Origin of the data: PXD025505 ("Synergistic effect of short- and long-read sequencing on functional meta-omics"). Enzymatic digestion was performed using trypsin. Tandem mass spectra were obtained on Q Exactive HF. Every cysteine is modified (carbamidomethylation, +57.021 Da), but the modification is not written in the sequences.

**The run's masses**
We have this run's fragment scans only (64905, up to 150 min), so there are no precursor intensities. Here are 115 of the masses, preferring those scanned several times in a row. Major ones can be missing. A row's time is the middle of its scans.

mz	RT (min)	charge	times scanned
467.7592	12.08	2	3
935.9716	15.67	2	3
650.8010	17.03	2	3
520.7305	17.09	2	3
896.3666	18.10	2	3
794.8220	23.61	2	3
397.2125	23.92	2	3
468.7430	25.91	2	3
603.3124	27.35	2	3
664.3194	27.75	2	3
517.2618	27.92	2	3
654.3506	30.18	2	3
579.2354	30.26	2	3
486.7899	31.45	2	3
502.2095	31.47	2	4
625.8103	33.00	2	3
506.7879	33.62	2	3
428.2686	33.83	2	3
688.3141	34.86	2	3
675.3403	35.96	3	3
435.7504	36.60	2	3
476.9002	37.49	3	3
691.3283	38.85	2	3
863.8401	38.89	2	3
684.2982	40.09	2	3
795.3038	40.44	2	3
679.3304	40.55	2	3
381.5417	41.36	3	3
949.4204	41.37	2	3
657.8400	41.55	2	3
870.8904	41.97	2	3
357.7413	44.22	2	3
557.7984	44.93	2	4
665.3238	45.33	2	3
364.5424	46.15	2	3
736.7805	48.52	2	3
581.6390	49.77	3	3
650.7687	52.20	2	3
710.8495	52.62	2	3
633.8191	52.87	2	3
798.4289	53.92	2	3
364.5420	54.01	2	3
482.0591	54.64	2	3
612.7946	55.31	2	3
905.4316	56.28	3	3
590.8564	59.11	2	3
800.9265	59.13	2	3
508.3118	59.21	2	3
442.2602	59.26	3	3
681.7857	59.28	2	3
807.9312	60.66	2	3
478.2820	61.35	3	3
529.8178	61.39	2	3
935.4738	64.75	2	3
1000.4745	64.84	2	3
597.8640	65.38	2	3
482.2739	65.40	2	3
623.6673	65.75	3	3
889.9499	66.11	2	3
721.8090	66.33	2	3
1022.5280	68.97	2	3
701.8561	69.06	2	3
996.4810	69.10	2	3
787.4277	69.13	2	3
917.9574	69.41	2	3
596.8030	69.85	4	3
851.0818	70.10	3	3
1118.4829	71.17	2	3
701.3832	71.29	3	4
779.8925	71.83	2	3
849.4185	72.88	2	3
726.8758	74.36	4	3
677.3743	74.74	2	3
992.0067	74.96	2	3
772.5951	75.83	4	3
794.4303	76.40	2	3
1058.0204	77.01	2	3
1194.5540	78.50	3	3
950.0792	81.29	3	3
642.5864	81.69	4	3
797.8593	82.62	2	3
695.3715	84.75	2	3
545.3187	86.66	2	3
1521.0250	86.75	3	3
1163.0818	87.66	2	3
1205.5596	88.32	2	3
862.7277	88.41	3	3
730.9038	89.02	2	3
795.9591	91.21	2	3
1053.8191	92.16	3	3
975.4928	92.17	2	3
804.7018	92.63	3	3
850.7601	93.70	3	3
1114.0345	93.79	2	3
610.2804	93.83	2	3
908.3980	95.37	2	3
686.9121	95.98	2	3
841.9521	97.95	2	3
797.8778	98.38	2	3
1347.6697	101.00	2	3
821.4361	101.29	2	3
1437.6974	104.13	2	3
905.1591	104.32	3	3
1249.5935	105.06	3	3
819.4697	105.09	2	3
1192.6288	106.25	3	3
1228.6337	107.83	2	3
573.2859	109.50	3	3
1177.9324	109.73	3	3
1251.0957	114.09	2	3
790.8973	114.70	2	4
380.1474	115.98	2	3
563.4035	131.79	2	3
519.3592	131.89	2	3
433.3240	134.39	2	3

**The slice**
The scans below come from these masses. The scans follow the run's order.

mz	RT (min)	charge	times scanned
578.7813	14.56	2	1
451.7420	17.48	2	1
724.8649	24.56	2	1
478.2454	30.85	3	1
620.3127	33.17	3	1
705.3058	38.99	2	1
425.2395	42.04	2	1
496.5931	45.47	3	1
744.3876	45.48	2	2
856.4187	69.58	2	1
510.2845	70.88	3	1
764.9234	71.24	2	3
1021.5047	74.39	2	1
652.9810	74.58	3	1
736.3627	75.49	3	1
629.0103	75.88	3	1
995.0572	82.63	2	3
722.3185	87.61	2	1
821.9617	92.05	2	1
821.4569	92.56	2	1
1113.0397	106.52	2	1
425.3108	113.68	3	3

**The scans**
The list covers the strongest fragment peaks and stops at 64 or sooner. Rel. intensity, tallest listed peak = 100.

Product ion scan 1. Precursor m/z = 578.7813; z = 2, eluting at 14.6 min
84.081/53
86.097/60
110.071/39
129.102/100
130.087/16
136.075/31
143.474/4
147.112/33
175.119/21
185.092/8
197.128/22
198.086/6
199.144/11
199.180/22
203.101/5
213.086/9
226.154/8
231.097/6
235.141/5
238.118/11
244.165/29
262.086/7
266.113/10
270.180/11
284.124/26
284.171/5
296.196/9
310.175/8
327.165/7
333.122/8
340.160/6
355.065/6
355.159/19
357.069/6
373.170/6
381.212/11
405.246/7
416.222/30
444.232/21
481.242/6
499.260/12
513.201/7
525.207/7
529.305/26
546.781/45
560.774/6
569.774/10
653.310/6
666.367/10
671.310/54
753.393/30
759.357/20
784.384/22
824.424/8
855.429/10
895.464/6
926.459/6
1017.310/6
Suggested sequence: GGM(ox)AASHLGPSR
Probability: 0.99
Identified fragments: 86.097 immonium L/I | 546.781 precursor-CH4SO++ | 110.071 immonium H | 416.222 y4 | 753.393 y7 | 529.305 y5 | 175.119 y1 | 569.774 precursor-H2O++ | 666.367 y6 | 333.122 b4 | 824.424 y8 | 262.086 b3 | 895.464 y9 | 340.160 b5-CH4SO | 198.086 b3-CH4SO

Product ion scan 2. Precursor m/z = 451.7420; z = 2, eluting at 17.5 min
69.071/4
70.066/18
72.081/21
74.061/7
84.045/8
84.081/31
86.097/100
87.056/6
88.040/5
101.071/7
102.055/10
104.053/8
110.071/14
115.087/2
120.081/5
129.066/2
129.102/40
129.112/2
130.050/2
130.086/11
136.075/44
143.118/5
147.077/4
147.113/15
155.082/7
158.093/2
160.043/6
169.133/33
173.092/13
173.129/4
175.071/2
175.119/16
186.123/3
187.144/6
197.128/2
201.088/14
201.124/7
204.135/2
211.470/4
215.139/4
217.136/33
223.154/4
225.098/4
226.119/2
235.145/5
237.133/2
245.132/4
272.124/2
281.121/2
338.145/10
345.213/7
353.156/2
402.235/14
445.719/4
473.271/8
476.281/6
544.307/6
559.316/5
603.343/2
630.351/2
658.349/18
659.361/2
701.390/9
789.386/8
Suggested sequence: IMNAAGPTK
Probability: 0.99
Identified fragments: 86.097 immonium L/I | 129.102 y1-H2O | 217.136 a2 | 84.081 immonium K-NH3 | 658.349 y7 | 70.066 immonium P | 147.113 y1 | 402.235 y4 | 130.086 y1-NH3 | 104.053 immonium M | 789.386 y8 | 473.271 y5 | 74.061 immonium T | 345.213 y3 | 544.307 y6 | 87.056 immonium N | 245.132 b2 | 226.119 internal AGP

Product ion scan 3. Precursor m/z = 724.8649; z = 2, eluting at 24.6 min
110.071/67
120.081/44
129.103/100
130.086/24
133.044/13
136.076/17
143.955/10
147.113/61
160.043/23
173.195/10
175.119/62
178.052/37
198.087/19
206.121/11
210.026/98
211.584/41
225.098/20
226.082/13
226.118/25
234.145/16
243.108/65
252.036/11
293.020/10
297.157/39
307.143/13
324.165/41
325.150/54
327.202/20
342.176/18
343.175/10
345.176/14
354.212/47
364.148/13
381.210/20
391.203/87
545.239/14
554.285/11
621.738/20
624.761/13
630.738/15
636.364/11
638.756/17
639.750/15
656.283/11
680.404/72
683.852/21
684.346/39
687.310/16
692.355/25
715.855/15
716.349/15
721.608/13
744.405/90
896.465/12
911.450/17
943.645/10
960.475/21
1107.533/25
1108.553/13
Suggested sequence: QNVFTDPQKPM(ox)K
Probability: 0.99
Identified fragments: 129.103 y1-H2O | 744.405 y6 | 391.203 y3 | 680.404 y6-CH4SO | 243.108 b2 | 147.113 y1 | 325.150 b3-NH3 | 354.212 internal PQK | 120.081 immonium F | 324.165 b3-H2O | 1107.533 y9 | 130.086 y1-NH3 | 960.475 y8 | 327.202 y3-CH4SO | 225.098 b2-H2O | 342.176 b3 | 687.310 b6-H2O | 716.349 precursor-NH3++ | 715.855 precursor-H2O++ | 226.082 b2-NH3 | 364.148 internal FTD | 554.285 y9++

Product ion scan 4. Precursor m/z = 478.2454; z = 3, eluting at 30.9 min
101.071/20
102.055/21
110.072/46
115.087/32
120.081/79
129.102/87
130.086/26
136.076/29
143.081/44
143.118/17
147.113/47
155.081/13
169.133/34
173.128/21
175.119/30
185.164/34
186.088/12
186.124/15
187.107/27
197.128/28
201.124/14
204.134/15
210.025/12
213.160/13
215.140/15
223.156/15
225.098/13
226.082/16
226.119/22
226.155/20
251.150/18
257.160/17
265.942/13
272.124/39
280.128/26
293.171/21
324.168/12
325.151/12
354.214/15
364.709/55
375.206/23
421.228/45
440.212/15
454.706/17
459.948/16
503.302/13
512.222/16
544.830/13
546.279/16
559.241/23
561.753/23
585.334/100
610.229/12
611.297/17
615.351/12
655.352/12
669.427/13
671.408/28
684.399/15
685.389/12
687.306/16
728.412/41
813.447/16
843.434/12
Compared with scan 3, the neutral mass is about 16.00 Da lighter. Shared peaks include that scan's y1. Moved by the same mass, divided by the ion's charge: that scan's y3 to 375.206, y6 to 728.412, y9++ to 546.279.
Suggested sequence: QNVFTDPQKPMK
Probability: 0.99
Identified fragments: 129.102 y1-H2O | 120.081 immonium F | 364.709 y6++ | 147.113 y1 | 728.412 y6 | 130.086 y1-NH3 | 375.206 y3 | 101.071 a1 | 546.279 y9++ | 226.082 b2-NH3 | 687.306 b6-H2O | 354.214 internal PQK | 225.098 b2-H2O | 503.302 y4 | 843.434 y7 | 324.168 b3-H2O | 325.151 b3-NH3

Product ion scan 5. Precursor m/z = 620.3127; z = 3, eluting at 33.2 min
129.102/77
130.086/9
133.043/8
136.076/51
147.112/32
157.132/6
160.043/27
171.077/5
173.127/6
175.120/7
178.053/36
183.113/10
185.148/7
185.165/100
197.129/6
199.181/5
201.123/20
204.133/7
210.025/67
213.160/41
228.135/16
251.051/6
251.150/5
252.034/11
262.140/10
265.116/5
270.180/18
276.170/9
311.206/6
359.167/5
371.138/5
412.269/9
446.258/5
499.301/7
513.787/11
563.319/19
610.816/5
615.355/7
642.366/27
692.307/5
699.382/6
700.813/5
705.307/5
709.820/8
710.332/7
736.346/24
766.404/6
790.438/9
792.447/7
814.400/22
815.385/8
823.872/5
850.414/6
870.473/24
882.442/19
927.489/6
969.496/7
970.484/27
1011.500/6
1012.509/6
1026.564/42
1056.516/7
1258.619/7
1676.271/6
Suggested sequence: LVEVCTTEIDATDHKK
Probability: 0.99
Identified fragments: 185.165 a2 | 129.102 y1-H2O | 213.160 b2 | 147.112 y1 | 814.400 y7 | 130.086 y1-NH3 | 412.269 y3 | 709.820 y12++ | 133.043 immonium C(cam) | 815.385 y14-NH3++ | 1258.619 y11 | 1056.516 y9 | 699.382 y6 | 927.489 y8 | 823.872 y14++ | 700.813 y12-H2O++

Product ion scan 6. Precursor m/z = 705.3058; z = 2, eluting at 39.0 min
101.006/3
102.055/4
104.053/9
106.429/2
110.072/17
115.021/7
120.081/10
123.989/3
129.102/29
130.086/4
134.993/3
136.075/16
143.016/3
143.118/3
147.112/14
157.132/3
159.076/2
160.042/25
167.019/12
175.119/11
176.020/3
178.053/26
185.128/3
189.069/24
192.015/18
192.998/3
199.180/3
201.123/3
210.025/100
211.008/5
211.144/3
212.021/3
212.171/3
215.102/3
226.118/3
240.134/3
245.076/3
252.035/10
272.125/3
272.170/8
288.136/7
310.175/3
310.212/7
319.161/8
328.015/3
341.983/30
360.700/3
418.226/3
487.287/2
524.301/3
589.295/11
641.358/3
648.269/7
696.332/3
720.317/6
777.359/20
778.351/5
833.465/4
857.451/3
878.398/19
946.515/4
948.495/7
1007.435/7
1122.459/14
Suggested sequence: TWDEMWELGDK
Probability: 0.90
Identified fragments: 129.102 y1-H2O | 878.398 y7 | 147.112 y1 | 1122.459 y9 | 104.053 immonium M | 319.161 y3 | 1007.435 y8 | 288.136 b2 | 130.086 y1-NH3 | 102.055 immonium E

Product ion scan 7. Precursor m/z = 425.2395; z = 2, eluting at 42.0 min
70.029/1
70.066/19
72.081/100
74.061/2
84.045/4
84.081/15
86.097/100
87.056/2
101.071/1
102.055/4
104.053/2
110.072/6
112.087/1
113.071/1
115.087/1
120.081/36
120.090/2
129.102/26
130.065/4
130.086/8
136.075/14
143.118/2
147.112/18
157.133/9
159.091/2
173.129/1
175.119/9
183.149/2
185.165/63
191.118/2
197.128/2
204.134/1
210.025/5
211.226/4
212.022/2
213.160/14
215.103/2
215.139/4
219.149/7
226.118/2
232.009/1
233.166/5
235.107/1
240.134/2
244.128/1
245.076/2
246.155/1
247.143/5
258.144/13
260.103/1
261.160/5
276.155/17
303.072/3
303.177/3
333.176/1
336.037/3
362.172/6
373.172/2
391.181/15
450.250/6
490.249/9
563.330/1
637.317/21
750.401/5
Suggested sequence: VLFVDEK
Probability: 0.99
Identified fragments: 86.097 immonium L/I | 72.081 immonium V | 185.165 a2 | 120.081 immonium F | 129.102 y1-H2O | 637.317 y5 | 147.112 y1 | 276.155 y2 | 391.181 y3 | 84.081 immonium K-NH3 | 213.160 b2 | 258.144 y2-H2O | 490.249 y4 | 130.086 y1-NH3 | 219.149 internal FV-CO | 362.172 internal FVD | 233.166 internal LF-CO | 247.143 internal FV | 750.401 y6 | 261.160 internal LF | 84.045 immonium E-H2O | 102.055 immonium E | 245.076 internal DE | 373.172 y3-H2O | 215.103 internal VD

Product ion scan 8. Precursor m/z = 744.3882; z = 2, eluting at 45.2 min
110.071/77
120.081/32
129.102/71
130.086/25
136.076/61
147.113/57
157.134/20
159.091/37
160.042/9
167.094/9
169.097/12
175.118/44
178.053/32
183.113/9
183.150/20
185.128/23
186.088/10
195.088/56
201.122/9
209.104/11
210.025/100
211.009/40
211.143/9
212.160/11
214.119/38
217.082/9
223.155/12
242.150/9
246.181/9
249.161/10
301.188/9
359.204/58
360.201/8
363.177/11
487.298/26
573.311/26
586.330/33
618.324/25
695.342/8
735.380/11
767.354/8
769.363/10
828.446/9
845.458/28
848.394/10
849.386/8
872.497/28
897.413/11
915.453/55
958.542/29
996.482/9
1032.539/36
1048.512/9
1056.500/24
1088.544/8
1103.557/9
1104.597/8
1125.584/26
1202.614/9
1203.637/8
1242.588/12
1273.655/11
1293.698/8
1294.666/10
Suggested sequence: HGPAPIPEEGAWVK
Probability: 0.90
Identified fragments: 110.071 immonium H | 129.102 y1-H2O | 147.113 y1 | 195.088 b2 | 915.453 y8 | 159.091 immonium W | 1125.584 y10 | 573.311 b6 | 130.086 y1-NH3 | 1056.500 b11 | 1242.588 b12 | 735.380 precursor-H2O++ | 363.177 b4 | 167.094 a2 | 246.181 y2 | 1293.698 y12

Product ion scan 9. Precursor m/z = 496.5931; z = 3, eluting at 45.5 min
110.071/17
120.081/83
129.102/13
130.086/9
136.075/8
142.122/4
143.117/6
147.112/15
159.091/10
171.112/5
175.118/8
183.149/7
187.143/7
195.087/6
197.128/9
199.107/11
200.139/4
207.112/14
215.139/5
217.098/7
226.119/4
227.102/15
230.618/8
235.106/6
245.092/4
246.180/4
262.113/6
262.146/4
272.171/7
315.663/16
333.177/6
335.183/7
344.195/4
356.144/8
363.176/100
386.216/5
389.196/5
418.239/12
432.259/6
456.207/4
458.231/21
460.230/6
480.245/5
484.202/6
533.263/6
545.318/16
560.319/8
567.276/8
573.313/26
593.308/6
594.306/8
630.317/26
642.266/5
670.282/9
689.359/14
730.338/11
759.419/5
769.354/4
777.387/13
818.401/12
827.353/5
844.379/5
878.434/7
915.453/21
Same neutral mass as scan 8, in a different charge state and at about the same time. Shared peaks include that scan's b2, b4, b6, y1, y2 and y8.
Suggested sequence: HGPAPIPEEGAWVK
Probability: 0.99
Identified fragments: 363.176 b4 | 573.313 b6 | 915.453 y8 | 458.231 y8++ | 110.071 immonium H | 545.318 a6 | 147.112 y1 | 689.359 y6 | 129.102 y1-H2O | 818.401 y7 | 159.091 immonium W | 670.282 internal PEEGAW | 130.086 y1-NH3 | 230.618 b5++ | 560.319 y5 | 356.144 internal PEE | 335.183 a4 | 484.202 internal PEEGA | 460.230 b5 | 432.259 y3 | 195.087 b2 | 226.119 internal GPA | 246.180 y2

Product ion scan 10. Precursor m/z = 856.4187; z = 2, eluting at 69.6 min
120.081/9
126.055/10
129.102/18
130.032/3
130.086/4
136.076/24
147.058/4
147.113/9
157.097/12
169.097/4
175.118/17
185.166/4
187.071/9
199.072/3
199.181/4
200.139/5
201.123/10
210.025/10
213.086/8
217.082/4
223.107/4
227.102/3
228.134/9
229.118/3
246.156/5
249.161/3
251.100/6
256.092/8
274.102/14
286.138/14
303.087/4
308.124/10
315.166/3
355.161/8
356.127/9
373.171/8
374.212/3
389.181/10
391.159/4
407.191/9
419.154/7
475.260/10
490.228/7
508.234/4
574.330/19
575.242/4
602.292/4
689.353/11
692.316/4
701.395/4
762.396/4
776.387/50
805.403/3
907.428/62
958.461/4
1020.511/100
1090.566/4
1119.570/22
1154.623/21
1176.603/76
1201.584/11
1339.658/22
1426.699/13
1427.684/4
Suggested sequence: VGESYGVLMSDVTQAR
Probability: 0.99
Identified fragments: 1020.511 y9 | 1176.603 y11 | 907.428 y8 | 776.387 y7 | 136.076 immonium Y | 1339.658 y12 | 1119.570 y10 | 574.330 y5 | 129.102 a2 | 175.118 y1 | 274.102 internal GES | 286.138 b3 | 1426.699 y13 | 157.097 b2 | 689.353 y6 | 475.260 y4 | 201.123 internal VT | 308.124 internal SYG | 187.071 internal GE | 407.191 internal SYGV | 373.171 b4 | 355.161 b4-H2O | 256.092 internal GES-H2O | 251.100 internal SY | 246.156 y2 | 223.107 internal SY-CO | 575.242 b6-H2O | 217.082 internal ES | 692.316 b7 | 199.072 internal ES-H2O | 805.403 b8 | 374.212 y3

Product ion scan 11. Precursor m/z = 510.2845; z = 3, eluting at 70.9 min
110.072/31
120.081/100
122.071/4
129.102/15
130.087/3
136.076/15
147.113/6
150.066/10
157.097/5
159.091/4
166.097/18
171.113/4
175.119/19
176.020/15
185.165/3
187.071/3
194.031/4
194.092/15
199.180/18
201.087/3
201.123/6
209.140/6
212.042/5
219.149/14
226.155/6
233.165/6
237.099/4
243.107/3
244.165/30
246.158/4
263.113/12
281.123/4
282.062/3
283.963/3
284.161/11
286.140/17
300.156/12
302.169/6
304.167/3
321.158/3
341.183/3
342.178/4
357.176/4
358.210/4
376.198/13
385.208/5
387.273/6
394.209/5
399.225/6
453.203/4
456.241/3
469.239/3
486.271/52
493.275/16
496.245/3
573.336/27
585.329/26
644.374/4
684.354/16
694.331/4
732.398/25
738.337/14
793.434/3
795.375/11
Suggested sequence: VGEVAEVIFVGANPK
Probability: 0.99
Identified fragments: 120.081 immonium F | 486.271 y5 | 244.165 y2 | 585.329 y6 | 732.398 y7 | 286.140 b3 | 684.354 b7 | 129.102 a2 | 300.156 internal EVA | 147.113 y1 | 226.155 y2-H2O | 399.225 internal VAEV | 157.097 b2 | 385.208 b4 | 357.176 internal GEVA | 342.178 internal VGAN | 171.113 internal VA | 358.210 y3 | 187.071 internal GE | 341.183 y3-NH3 | 304.167 internal FVG | 456.241 b5 | 243.107 internal GAN | 130.087 y1-NH3 | 469.239 y5-NH3 | 201.087 internal AE

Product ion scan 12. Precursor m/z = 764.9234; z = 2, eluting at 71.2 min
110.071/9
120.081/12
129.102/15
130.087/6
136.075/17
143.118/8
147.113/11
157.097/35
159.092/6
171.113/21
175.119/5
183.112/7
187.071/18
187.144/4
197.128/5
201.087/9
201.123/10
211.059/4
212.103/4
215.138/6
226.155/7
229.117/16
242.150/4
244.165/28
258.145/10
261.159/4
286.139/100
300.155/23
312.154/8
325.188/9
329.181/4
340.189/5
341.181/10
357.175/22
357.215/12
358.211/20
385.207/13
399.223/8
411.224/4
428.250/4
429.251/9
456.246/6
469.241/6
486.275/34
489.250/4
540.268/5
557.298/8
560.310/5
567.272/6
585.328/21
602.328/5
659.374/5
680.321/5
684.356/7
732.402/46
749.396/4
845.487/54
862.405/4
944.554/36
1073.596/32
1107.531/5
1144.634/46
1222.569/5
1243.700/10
The same neutral mass as scan 11, at another charge and at about the same time. Shared peaks include scan 11's b3, b4, b5, b7, y1, y2, y3 and y7.
Suggested sequence: VGEVAEVIFVGANPK
Probability: 0.99
Identified fragments: 286.139 b3 | 845.487 y8 | 732.402 y7 | 1144.634 y11 | 944.554 y9 | 157.097 b2 | 1073.596 y10 | 244.165 y2 | 300.155 internal EVA | 357.175 internal GEVA | 171.113 internal VA | 358.211 y3 | 187.071 internal GE | 229.117 internal EV | 129.102 a2 | 385.207 b4 | 357.215 a4 | 120.081 immonium F | 147.113 y1 | 341.181 y3-NH3 | 258.145 a3 | 201.123 internal EV-CO | 1243.700 y12 | 201.087 internal AE | 399.223 internal VAEV | 143.118 internal VA-CO | 226.155 y2-H2O | 684.356 b7 | 567.272 b6-H2O | 456.246 b5 | 469.241 y5-NH3 | 130.087 y1-NH3 | 212.103 internal NP | 428.250 a5 | 261.159 internal IF

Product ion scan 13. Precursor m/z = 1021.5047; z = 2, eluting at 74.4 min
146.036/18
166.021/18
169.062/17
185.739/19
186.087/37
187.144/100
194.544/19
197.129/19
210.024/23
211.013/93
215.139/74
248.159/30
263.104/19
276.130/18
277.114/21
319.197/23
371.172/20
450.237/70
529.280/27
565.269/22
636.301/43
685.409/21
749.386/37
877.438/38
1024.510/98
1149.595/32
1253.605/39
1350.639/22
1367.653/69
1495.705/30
Suggested sequence: TIGQFQNTQFQLADMATK
Probability: 0.99
Identified fragments: 187.144 a2 | 1024.510 y9 | 215.139 b2 | 450.237 y4 | 1367.653 y12 | 636.301 y6 | 1253.605 y11 | 877.438 y8 | 186.087 internal GQ | 749.386 y7 | 248.159 y2 | 1495.705 y13 | 529.280 b5-H2O | 319.197 y3 | 1350.639 y12-NH3 | 565.269 y5 | 197.129 b2-H2O

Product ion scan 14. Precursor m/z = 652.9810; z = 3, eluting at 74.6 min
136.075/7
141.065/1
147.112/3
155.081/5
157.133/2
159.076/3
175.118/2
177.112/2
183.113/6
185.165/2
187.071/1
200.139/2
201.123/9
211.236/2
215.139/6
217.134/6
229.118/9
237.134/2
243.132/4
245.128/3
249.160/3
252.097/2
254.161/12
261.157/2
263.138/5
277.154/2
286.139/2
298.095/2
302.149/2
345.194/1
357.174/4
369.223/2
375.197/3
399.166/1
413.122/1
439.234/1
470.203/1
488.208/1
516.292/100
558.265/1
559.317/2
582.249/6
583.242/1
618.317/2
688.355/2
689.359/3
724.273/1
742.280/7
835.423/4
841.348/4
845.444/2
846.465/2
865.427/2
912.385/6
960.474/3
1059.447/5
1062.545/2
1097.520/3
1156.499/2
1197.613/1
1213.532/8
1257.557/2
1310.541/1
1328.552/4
Suggested sequence: LDGPFAVCHDTLDPRPF
Probability: 0.99
Identified fragments: 516.292 y4 | 254.161 internal PR | 229.118 b2 | 201.123 a2 | 1213.532 b11 | 215.139 internal TL | 263.138 y2 | 155.081 internal GP | 245.128 y2-H2O | 1097.520 y9 | 960.474 y8 | 1257.557 y10 | 298.095 internal CH | 845.444 y7 | 302.149 internal GPF | 286.139 b3 | 413.122 internal CHD

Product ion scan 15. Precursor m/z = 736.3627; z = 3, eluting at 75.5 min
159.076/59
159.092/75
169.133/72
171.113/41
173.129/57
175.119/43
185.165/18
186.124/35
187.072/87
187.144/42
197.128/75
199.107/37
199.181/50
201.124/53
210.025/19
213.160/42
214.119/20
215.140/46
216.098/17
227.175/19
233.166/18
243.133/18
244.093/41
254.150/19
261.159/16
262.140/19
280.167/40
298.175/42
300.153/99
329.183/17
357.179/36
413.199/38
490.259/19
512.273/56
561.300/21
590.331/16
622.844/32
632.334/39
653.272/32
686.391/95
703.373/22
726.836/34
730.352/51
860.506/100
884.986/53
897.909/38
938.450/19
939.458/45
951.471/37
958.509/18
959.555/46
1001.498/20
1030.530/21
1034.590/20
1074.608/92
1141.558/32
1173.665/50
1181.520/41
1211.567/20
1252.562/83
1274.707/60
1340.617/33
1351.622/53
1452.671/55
Suggested sequence: DALLENVTVADDGKIDFEDK
Probability: 0.99
Identified fragments: 300.153 b3 | 187.072 b2 | 1252.562 y11 | 159.076 a2 | 1452.671 y13 | 1351.622 y12 | 730.352 precursor-H2O+++ | 1181.520 y10 | 897.909 y16++ | 951.471 y8 | 726.836 y13++ | 1141.558 b11 | 653.272 y5 | 262.140 y2

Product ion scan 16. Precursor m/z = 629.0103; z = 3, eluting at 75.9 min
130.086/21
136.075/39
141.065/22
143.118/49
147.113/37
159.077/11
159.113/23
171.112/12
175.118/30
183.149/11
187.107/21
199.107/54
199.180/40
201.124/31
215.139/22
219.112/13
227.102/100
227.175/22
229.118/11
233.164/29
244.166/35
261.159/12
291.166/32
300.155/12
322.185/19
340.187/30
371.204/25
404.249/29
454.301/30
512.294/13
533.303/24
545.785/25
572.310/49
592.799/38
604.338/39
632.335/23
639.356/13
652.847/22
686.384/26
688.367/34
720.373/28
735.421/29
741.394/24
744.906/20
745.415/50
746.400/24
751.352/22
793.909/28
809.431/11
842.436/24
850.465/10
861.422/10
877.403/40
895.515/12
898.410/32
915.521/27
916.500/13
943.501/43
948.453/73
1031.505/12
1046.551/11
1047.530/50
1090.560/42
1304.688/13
Suggested sequence: AVPEIATIFTTHATSIGR
Probability: 0.99
Identified fragments: 143.118 a2 | 572.310 y16+++ | 943.501 y9 | 1090.560 y10 | 604.338 y6 | 688.367 y13++ | 340.187 internal PEI | 175.118 y1 | 371.204 y7++ | 545.785 y10++ | 741.394 y7 | 533.303 y5 | 842.436 y8 | 632.335 b12-H2O++ | 652.847 y12++ | 744.906 y14++ | 1304.688 y12 | 171.112 b2 | 809.431 y15++

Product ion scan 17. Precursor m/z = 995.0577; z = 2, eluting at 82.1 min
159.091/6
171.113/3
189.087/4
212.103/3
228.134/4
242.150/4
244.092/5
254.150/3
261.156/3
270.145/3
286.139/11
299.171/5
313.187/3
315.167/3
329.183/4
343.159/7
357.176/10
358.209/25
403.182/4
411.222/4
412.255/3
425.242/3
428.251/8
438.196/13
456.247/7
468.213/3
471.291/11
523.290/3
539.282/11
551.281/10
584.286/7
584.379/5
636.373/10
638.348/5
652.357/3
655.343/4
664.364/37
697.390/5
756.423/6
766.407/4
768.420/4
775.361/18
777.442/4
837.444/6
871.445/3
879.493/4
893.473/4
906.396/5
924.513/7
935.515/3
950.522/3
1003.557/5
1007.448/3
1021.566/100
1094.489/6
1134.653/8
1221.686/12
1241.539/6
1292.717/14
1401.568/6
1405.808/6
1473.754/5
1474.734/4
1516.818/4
Suggested sequence: LGDAVQLASLPPAGDILPNK
Probability: 0.99
Identified fragments: 1021.566 y10 | 358.209 y3 | 1292.717 y13 | 438.196 internal PPAGD | 1221.686 y12 | 471.291 y4 | 286.139 b3 | 357.176 b4 | 551.281 internal PPAGDI | 428.251 a5 | 1134.653 y11 | 924.513 y9 | 343.159 internal GDAV | 456.247 b5 | 1405.808 y14 | 756.423 y7 | 837.444 b9-H2O | 299.171 internal AVQ | 638.348 y13-NH3++ | 1003.557 y10-H2O | 244.092 internal GDA | 697.390 b7 | 584.379 y5 | 768.420 b8 | 329.183 a4 | 242.150 internal QL | 228.134 internal VQ | 1516.818 y15-NH3 | 412.255 internal AVQL | 261.156 y2 | 313.187 internal QLA | 212.103 internal PN | 171.113 b2 | 950.522 b10-H2O

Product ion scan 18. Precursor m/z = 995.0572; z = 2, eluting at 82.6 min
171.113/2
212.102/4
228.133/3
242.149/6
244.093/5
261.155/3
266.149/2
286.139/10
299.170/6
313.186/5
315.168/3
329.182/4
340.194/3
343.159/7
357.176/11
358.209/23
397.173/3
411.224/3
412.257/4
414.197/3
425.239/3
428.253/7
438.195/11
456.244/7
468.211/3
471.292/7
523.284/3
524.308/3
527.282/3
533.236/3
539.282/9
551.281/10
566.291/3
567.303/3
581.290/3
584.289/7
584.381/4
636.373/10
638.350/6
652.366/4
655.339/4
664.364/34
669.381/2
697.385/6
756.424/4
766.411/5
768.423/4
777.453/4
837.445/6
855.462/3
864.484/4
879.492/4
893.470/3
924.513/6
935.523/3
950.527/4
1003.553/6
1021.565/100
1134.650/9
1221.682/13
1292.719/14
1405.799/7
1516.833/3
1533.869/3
Same precursor as scan 17. Recurring here: scan 17's y5, y7, y9, y10, y11, y12, y13 and y14.
Suggested sequence: LGDAVQLASLPPAGDILPNK
Probability: 0.99
Identified fragments: 1021.565 y10 | 358.209 y3 | 1292.719 y13 | 1221.682 y12 | 438.195 internal PPAGD | 357.176 b4 | 286.139 b3 | 551.281 internal PPAGDI | 1134.650 y11 | 471.292 y4 | 1405.799 y14 | 428.253 a5 | 343.159 internal GDAV | 456.244 b5 | 924.513 y9 | 697.385 b7 | 299.170 internal AVQ | 638.350 y13-NH3++ | 1003.553 y10-H2O | 837.445 b9-H2O | 242.149 internal QL | 244.093 internal GDA | 313.186 internal QLA | 768.423 b8 | 412.257 internal AVQL | 212.102 internal PN | 584.381 y5 | 950.527 b10-H2O | 329.182 a4 | 756.424 y7 | 228.133 internal VQ | 261.155 y2 | 1533.869 y15 | 414.197 internal DAVQ | 1516.833 y15-NH3 | 566.291 b6-H2O | 855.462 b9 | 266.149 internal PPA | 171.113 b2

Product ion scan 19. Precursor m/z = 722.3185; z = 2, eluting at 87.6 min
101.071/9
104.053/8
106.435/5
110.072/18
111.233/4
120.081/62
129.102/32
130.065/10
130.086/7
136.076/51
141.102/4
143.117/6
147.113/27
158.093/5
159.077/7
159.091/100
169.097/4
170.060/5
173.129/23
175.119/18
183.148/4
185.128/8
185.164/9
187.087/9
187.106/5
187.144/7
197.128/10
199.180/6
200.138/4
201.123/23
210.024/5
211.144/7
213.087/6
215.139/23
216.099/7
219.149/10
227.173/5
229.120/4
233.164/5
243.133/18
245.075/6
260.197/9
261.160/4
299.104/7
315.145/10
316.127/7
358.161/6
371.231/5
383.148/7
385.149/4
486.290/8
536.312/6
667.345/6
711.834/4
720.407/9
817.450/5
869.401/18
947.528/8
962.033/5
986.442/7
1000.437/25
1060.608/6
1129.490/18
Suggested sequence: GAWEMSDMFEIK
Probability: 0.99
Identified fragments: 159.091 immonium W | 120.081 immonium F | 129.102 y1-H2O | 147.113 y1 | 1000.437 y8 | 215.139 internal EI-CO | 1129.490 y9 | 243.133 internal EI | 869.401 y7 | 315.145 b3 | 101.071 a2 | 260.197 y2 | 104.053 immonium M | 316.127 internal WE | 130.086 y1-NH3 | 667.345 y5 | 536.312 y4 | 371.231 y3-H2O

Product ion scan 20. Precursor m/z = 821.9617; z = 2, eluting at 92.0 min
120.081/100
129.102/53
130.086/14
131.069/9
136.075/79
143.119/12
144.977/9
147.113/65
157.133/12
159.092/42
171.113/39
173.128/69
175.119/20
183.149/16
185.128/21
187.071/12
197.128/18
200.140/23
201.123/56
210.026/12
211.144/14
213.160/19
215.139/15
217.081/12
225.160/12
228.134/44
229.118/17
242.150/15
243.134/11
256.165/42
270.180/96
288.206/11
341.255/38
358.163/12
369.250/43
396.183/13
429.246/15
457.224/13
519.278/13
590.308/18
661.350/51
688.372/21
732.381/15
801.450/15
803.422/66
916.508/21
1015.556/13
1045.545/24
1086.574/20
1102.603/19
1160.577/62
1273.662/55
Suggested sequence: LGVVLDEIAAAAGDSIK selected as M+1
Probability: 0.99
Identified fragments: 270.180 b3 | 803.422 y9 | 147.113 y1 | 1160.577 y12 | 1273.662 y13 | 129.102 y1-H2O | 661.350 y7 | 369.250 b4 | 256.165 internal GVV | 171.113 b2 | 341.255 a4 | 1045.545 y11 | 916.508 y10 | 590.308 y6 | 732.381 y8 | 130.086 y1-NH3 | 519.278 y5 | 143.119 a2

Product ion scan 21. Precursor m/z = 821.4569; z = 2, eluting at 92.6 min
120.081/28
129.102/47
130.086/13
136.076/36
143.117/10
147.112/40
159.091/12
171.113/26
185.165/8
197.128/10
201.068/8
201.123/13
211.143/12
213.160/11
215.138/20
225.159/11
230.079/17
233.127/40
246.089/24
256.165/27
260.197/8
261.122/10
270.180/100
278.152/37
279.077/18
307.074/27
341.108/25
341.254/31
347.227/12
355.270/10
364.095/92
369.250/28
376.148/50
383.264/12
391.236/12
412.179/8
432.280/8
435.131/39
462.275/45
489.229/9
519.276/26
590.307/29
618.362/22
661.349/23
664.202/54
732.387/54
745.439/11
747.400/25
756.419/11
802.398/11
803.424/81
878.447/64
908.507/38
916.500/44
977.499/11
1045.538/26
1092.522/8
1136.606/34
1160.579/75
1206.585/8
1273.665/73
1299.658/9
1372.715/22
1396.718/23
Suggested sequence: LGVVLDEIAAAAGDSIK
Probability: 0.99
Identified fragments: 270.180 b3 | 803.424 y9 | 1160.579 y12 | 1273.665 y13 | 732.387 y8 | 129.102 y1-H2O | 916.500 y10 | 147.112 y1 | 341.254 a4 | 590.307 y6 | 369.250 b4 | 256.165 internal GVV | 1045.538 y11 | 519.276 y5 | 171.113 b2 | 661.349 y7 | 1372.715 y14 | 130.086 y1-NH3 | 347.227 y3 | 143.117 a2 | 260.197 y2

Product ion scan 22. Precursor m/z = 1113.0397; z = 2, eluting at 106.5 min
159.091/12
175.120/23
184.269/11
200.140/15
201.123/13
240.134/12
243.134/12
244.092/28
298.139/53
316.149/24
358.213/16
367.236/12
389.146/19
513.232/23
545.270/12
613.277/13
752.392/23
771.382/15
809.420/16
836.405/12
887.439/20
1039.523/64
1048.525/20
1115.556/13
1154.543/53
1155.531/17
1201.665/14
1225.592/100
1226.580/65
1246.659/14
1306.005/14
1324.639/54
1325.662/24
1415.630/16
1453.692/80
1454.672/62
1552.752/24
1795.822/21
Suggested sequence: DSLLDQVEVADWTTSEFIR selected as M+1
Probability: 0.99
Identified fragments: 1225.592 y10 | 1453.692 y12 | 1039.523 y8 | 1454.672 b13-H2O | 1324.639 y11 | 298.139 b3-H2O | 1154.543 y9 | 244.092 internal DQ | 1552.752 y13 | 316.149 b3 | 752.392 y6 | 175.120 y1 | 1795.822 y15 | 771.382 b7 | 201.123 internal SL | 159.091 immonium W | 836.405 y7-NH3

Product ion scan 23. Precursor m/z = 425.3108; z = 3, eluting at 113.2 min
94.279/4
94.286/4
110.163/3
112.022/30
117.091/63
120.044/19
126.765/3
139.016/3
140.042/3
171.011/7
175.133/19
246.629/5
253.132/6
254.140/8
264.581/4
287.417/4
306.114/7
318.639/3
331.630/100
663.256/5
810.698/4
Suggested sequence: no peptide assigned

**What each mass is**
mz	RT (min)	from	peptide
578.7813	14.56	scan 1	GGM(ox)AASHLGPSR
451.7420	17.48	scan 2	IMNAAGPTK
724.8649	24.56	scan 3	QNVFTDPQKPM(ox)K
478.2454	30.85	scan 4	QNVFTDPQKPMK
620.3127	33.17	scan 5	LVEVCTTEIDATDHKK
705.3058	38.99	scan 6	TWDEMWELGDK
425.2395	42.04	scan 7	VLFVDEK
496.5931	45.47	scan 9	HGPAPIPEEGAWVK
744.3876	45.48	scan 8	HGPAPIPEEGAWVK
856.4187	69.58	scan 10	VGESYGVLMSDVTQAR
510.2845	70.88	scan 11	VGEVAEVIFVGANPK
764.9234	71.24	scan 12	VGEVAEVIFVGANPK
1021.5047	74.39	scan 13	TIGQFQNTQFQLADMATK
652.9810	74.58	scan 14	LDGPFAVCHDTLDPRPF
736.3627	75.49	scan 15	DALLENVTVADDGKIDFEDK
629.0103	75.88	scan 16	AVPEIATIFTTHATSIGR
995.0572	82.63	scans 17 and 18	LGDAVQLASLPPAGDILPNK
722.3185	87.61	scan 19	GAWEMSDMFEIK
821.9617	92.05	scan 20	LGVVLDEIAAAAGDSIK selected as M+1
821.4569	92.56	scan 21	LGVVLDEIAAAAGDSIK
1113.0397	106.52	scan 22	DSLLDQVEVADWTTSEFIR selected as M+1
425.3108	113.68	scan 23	unlabelled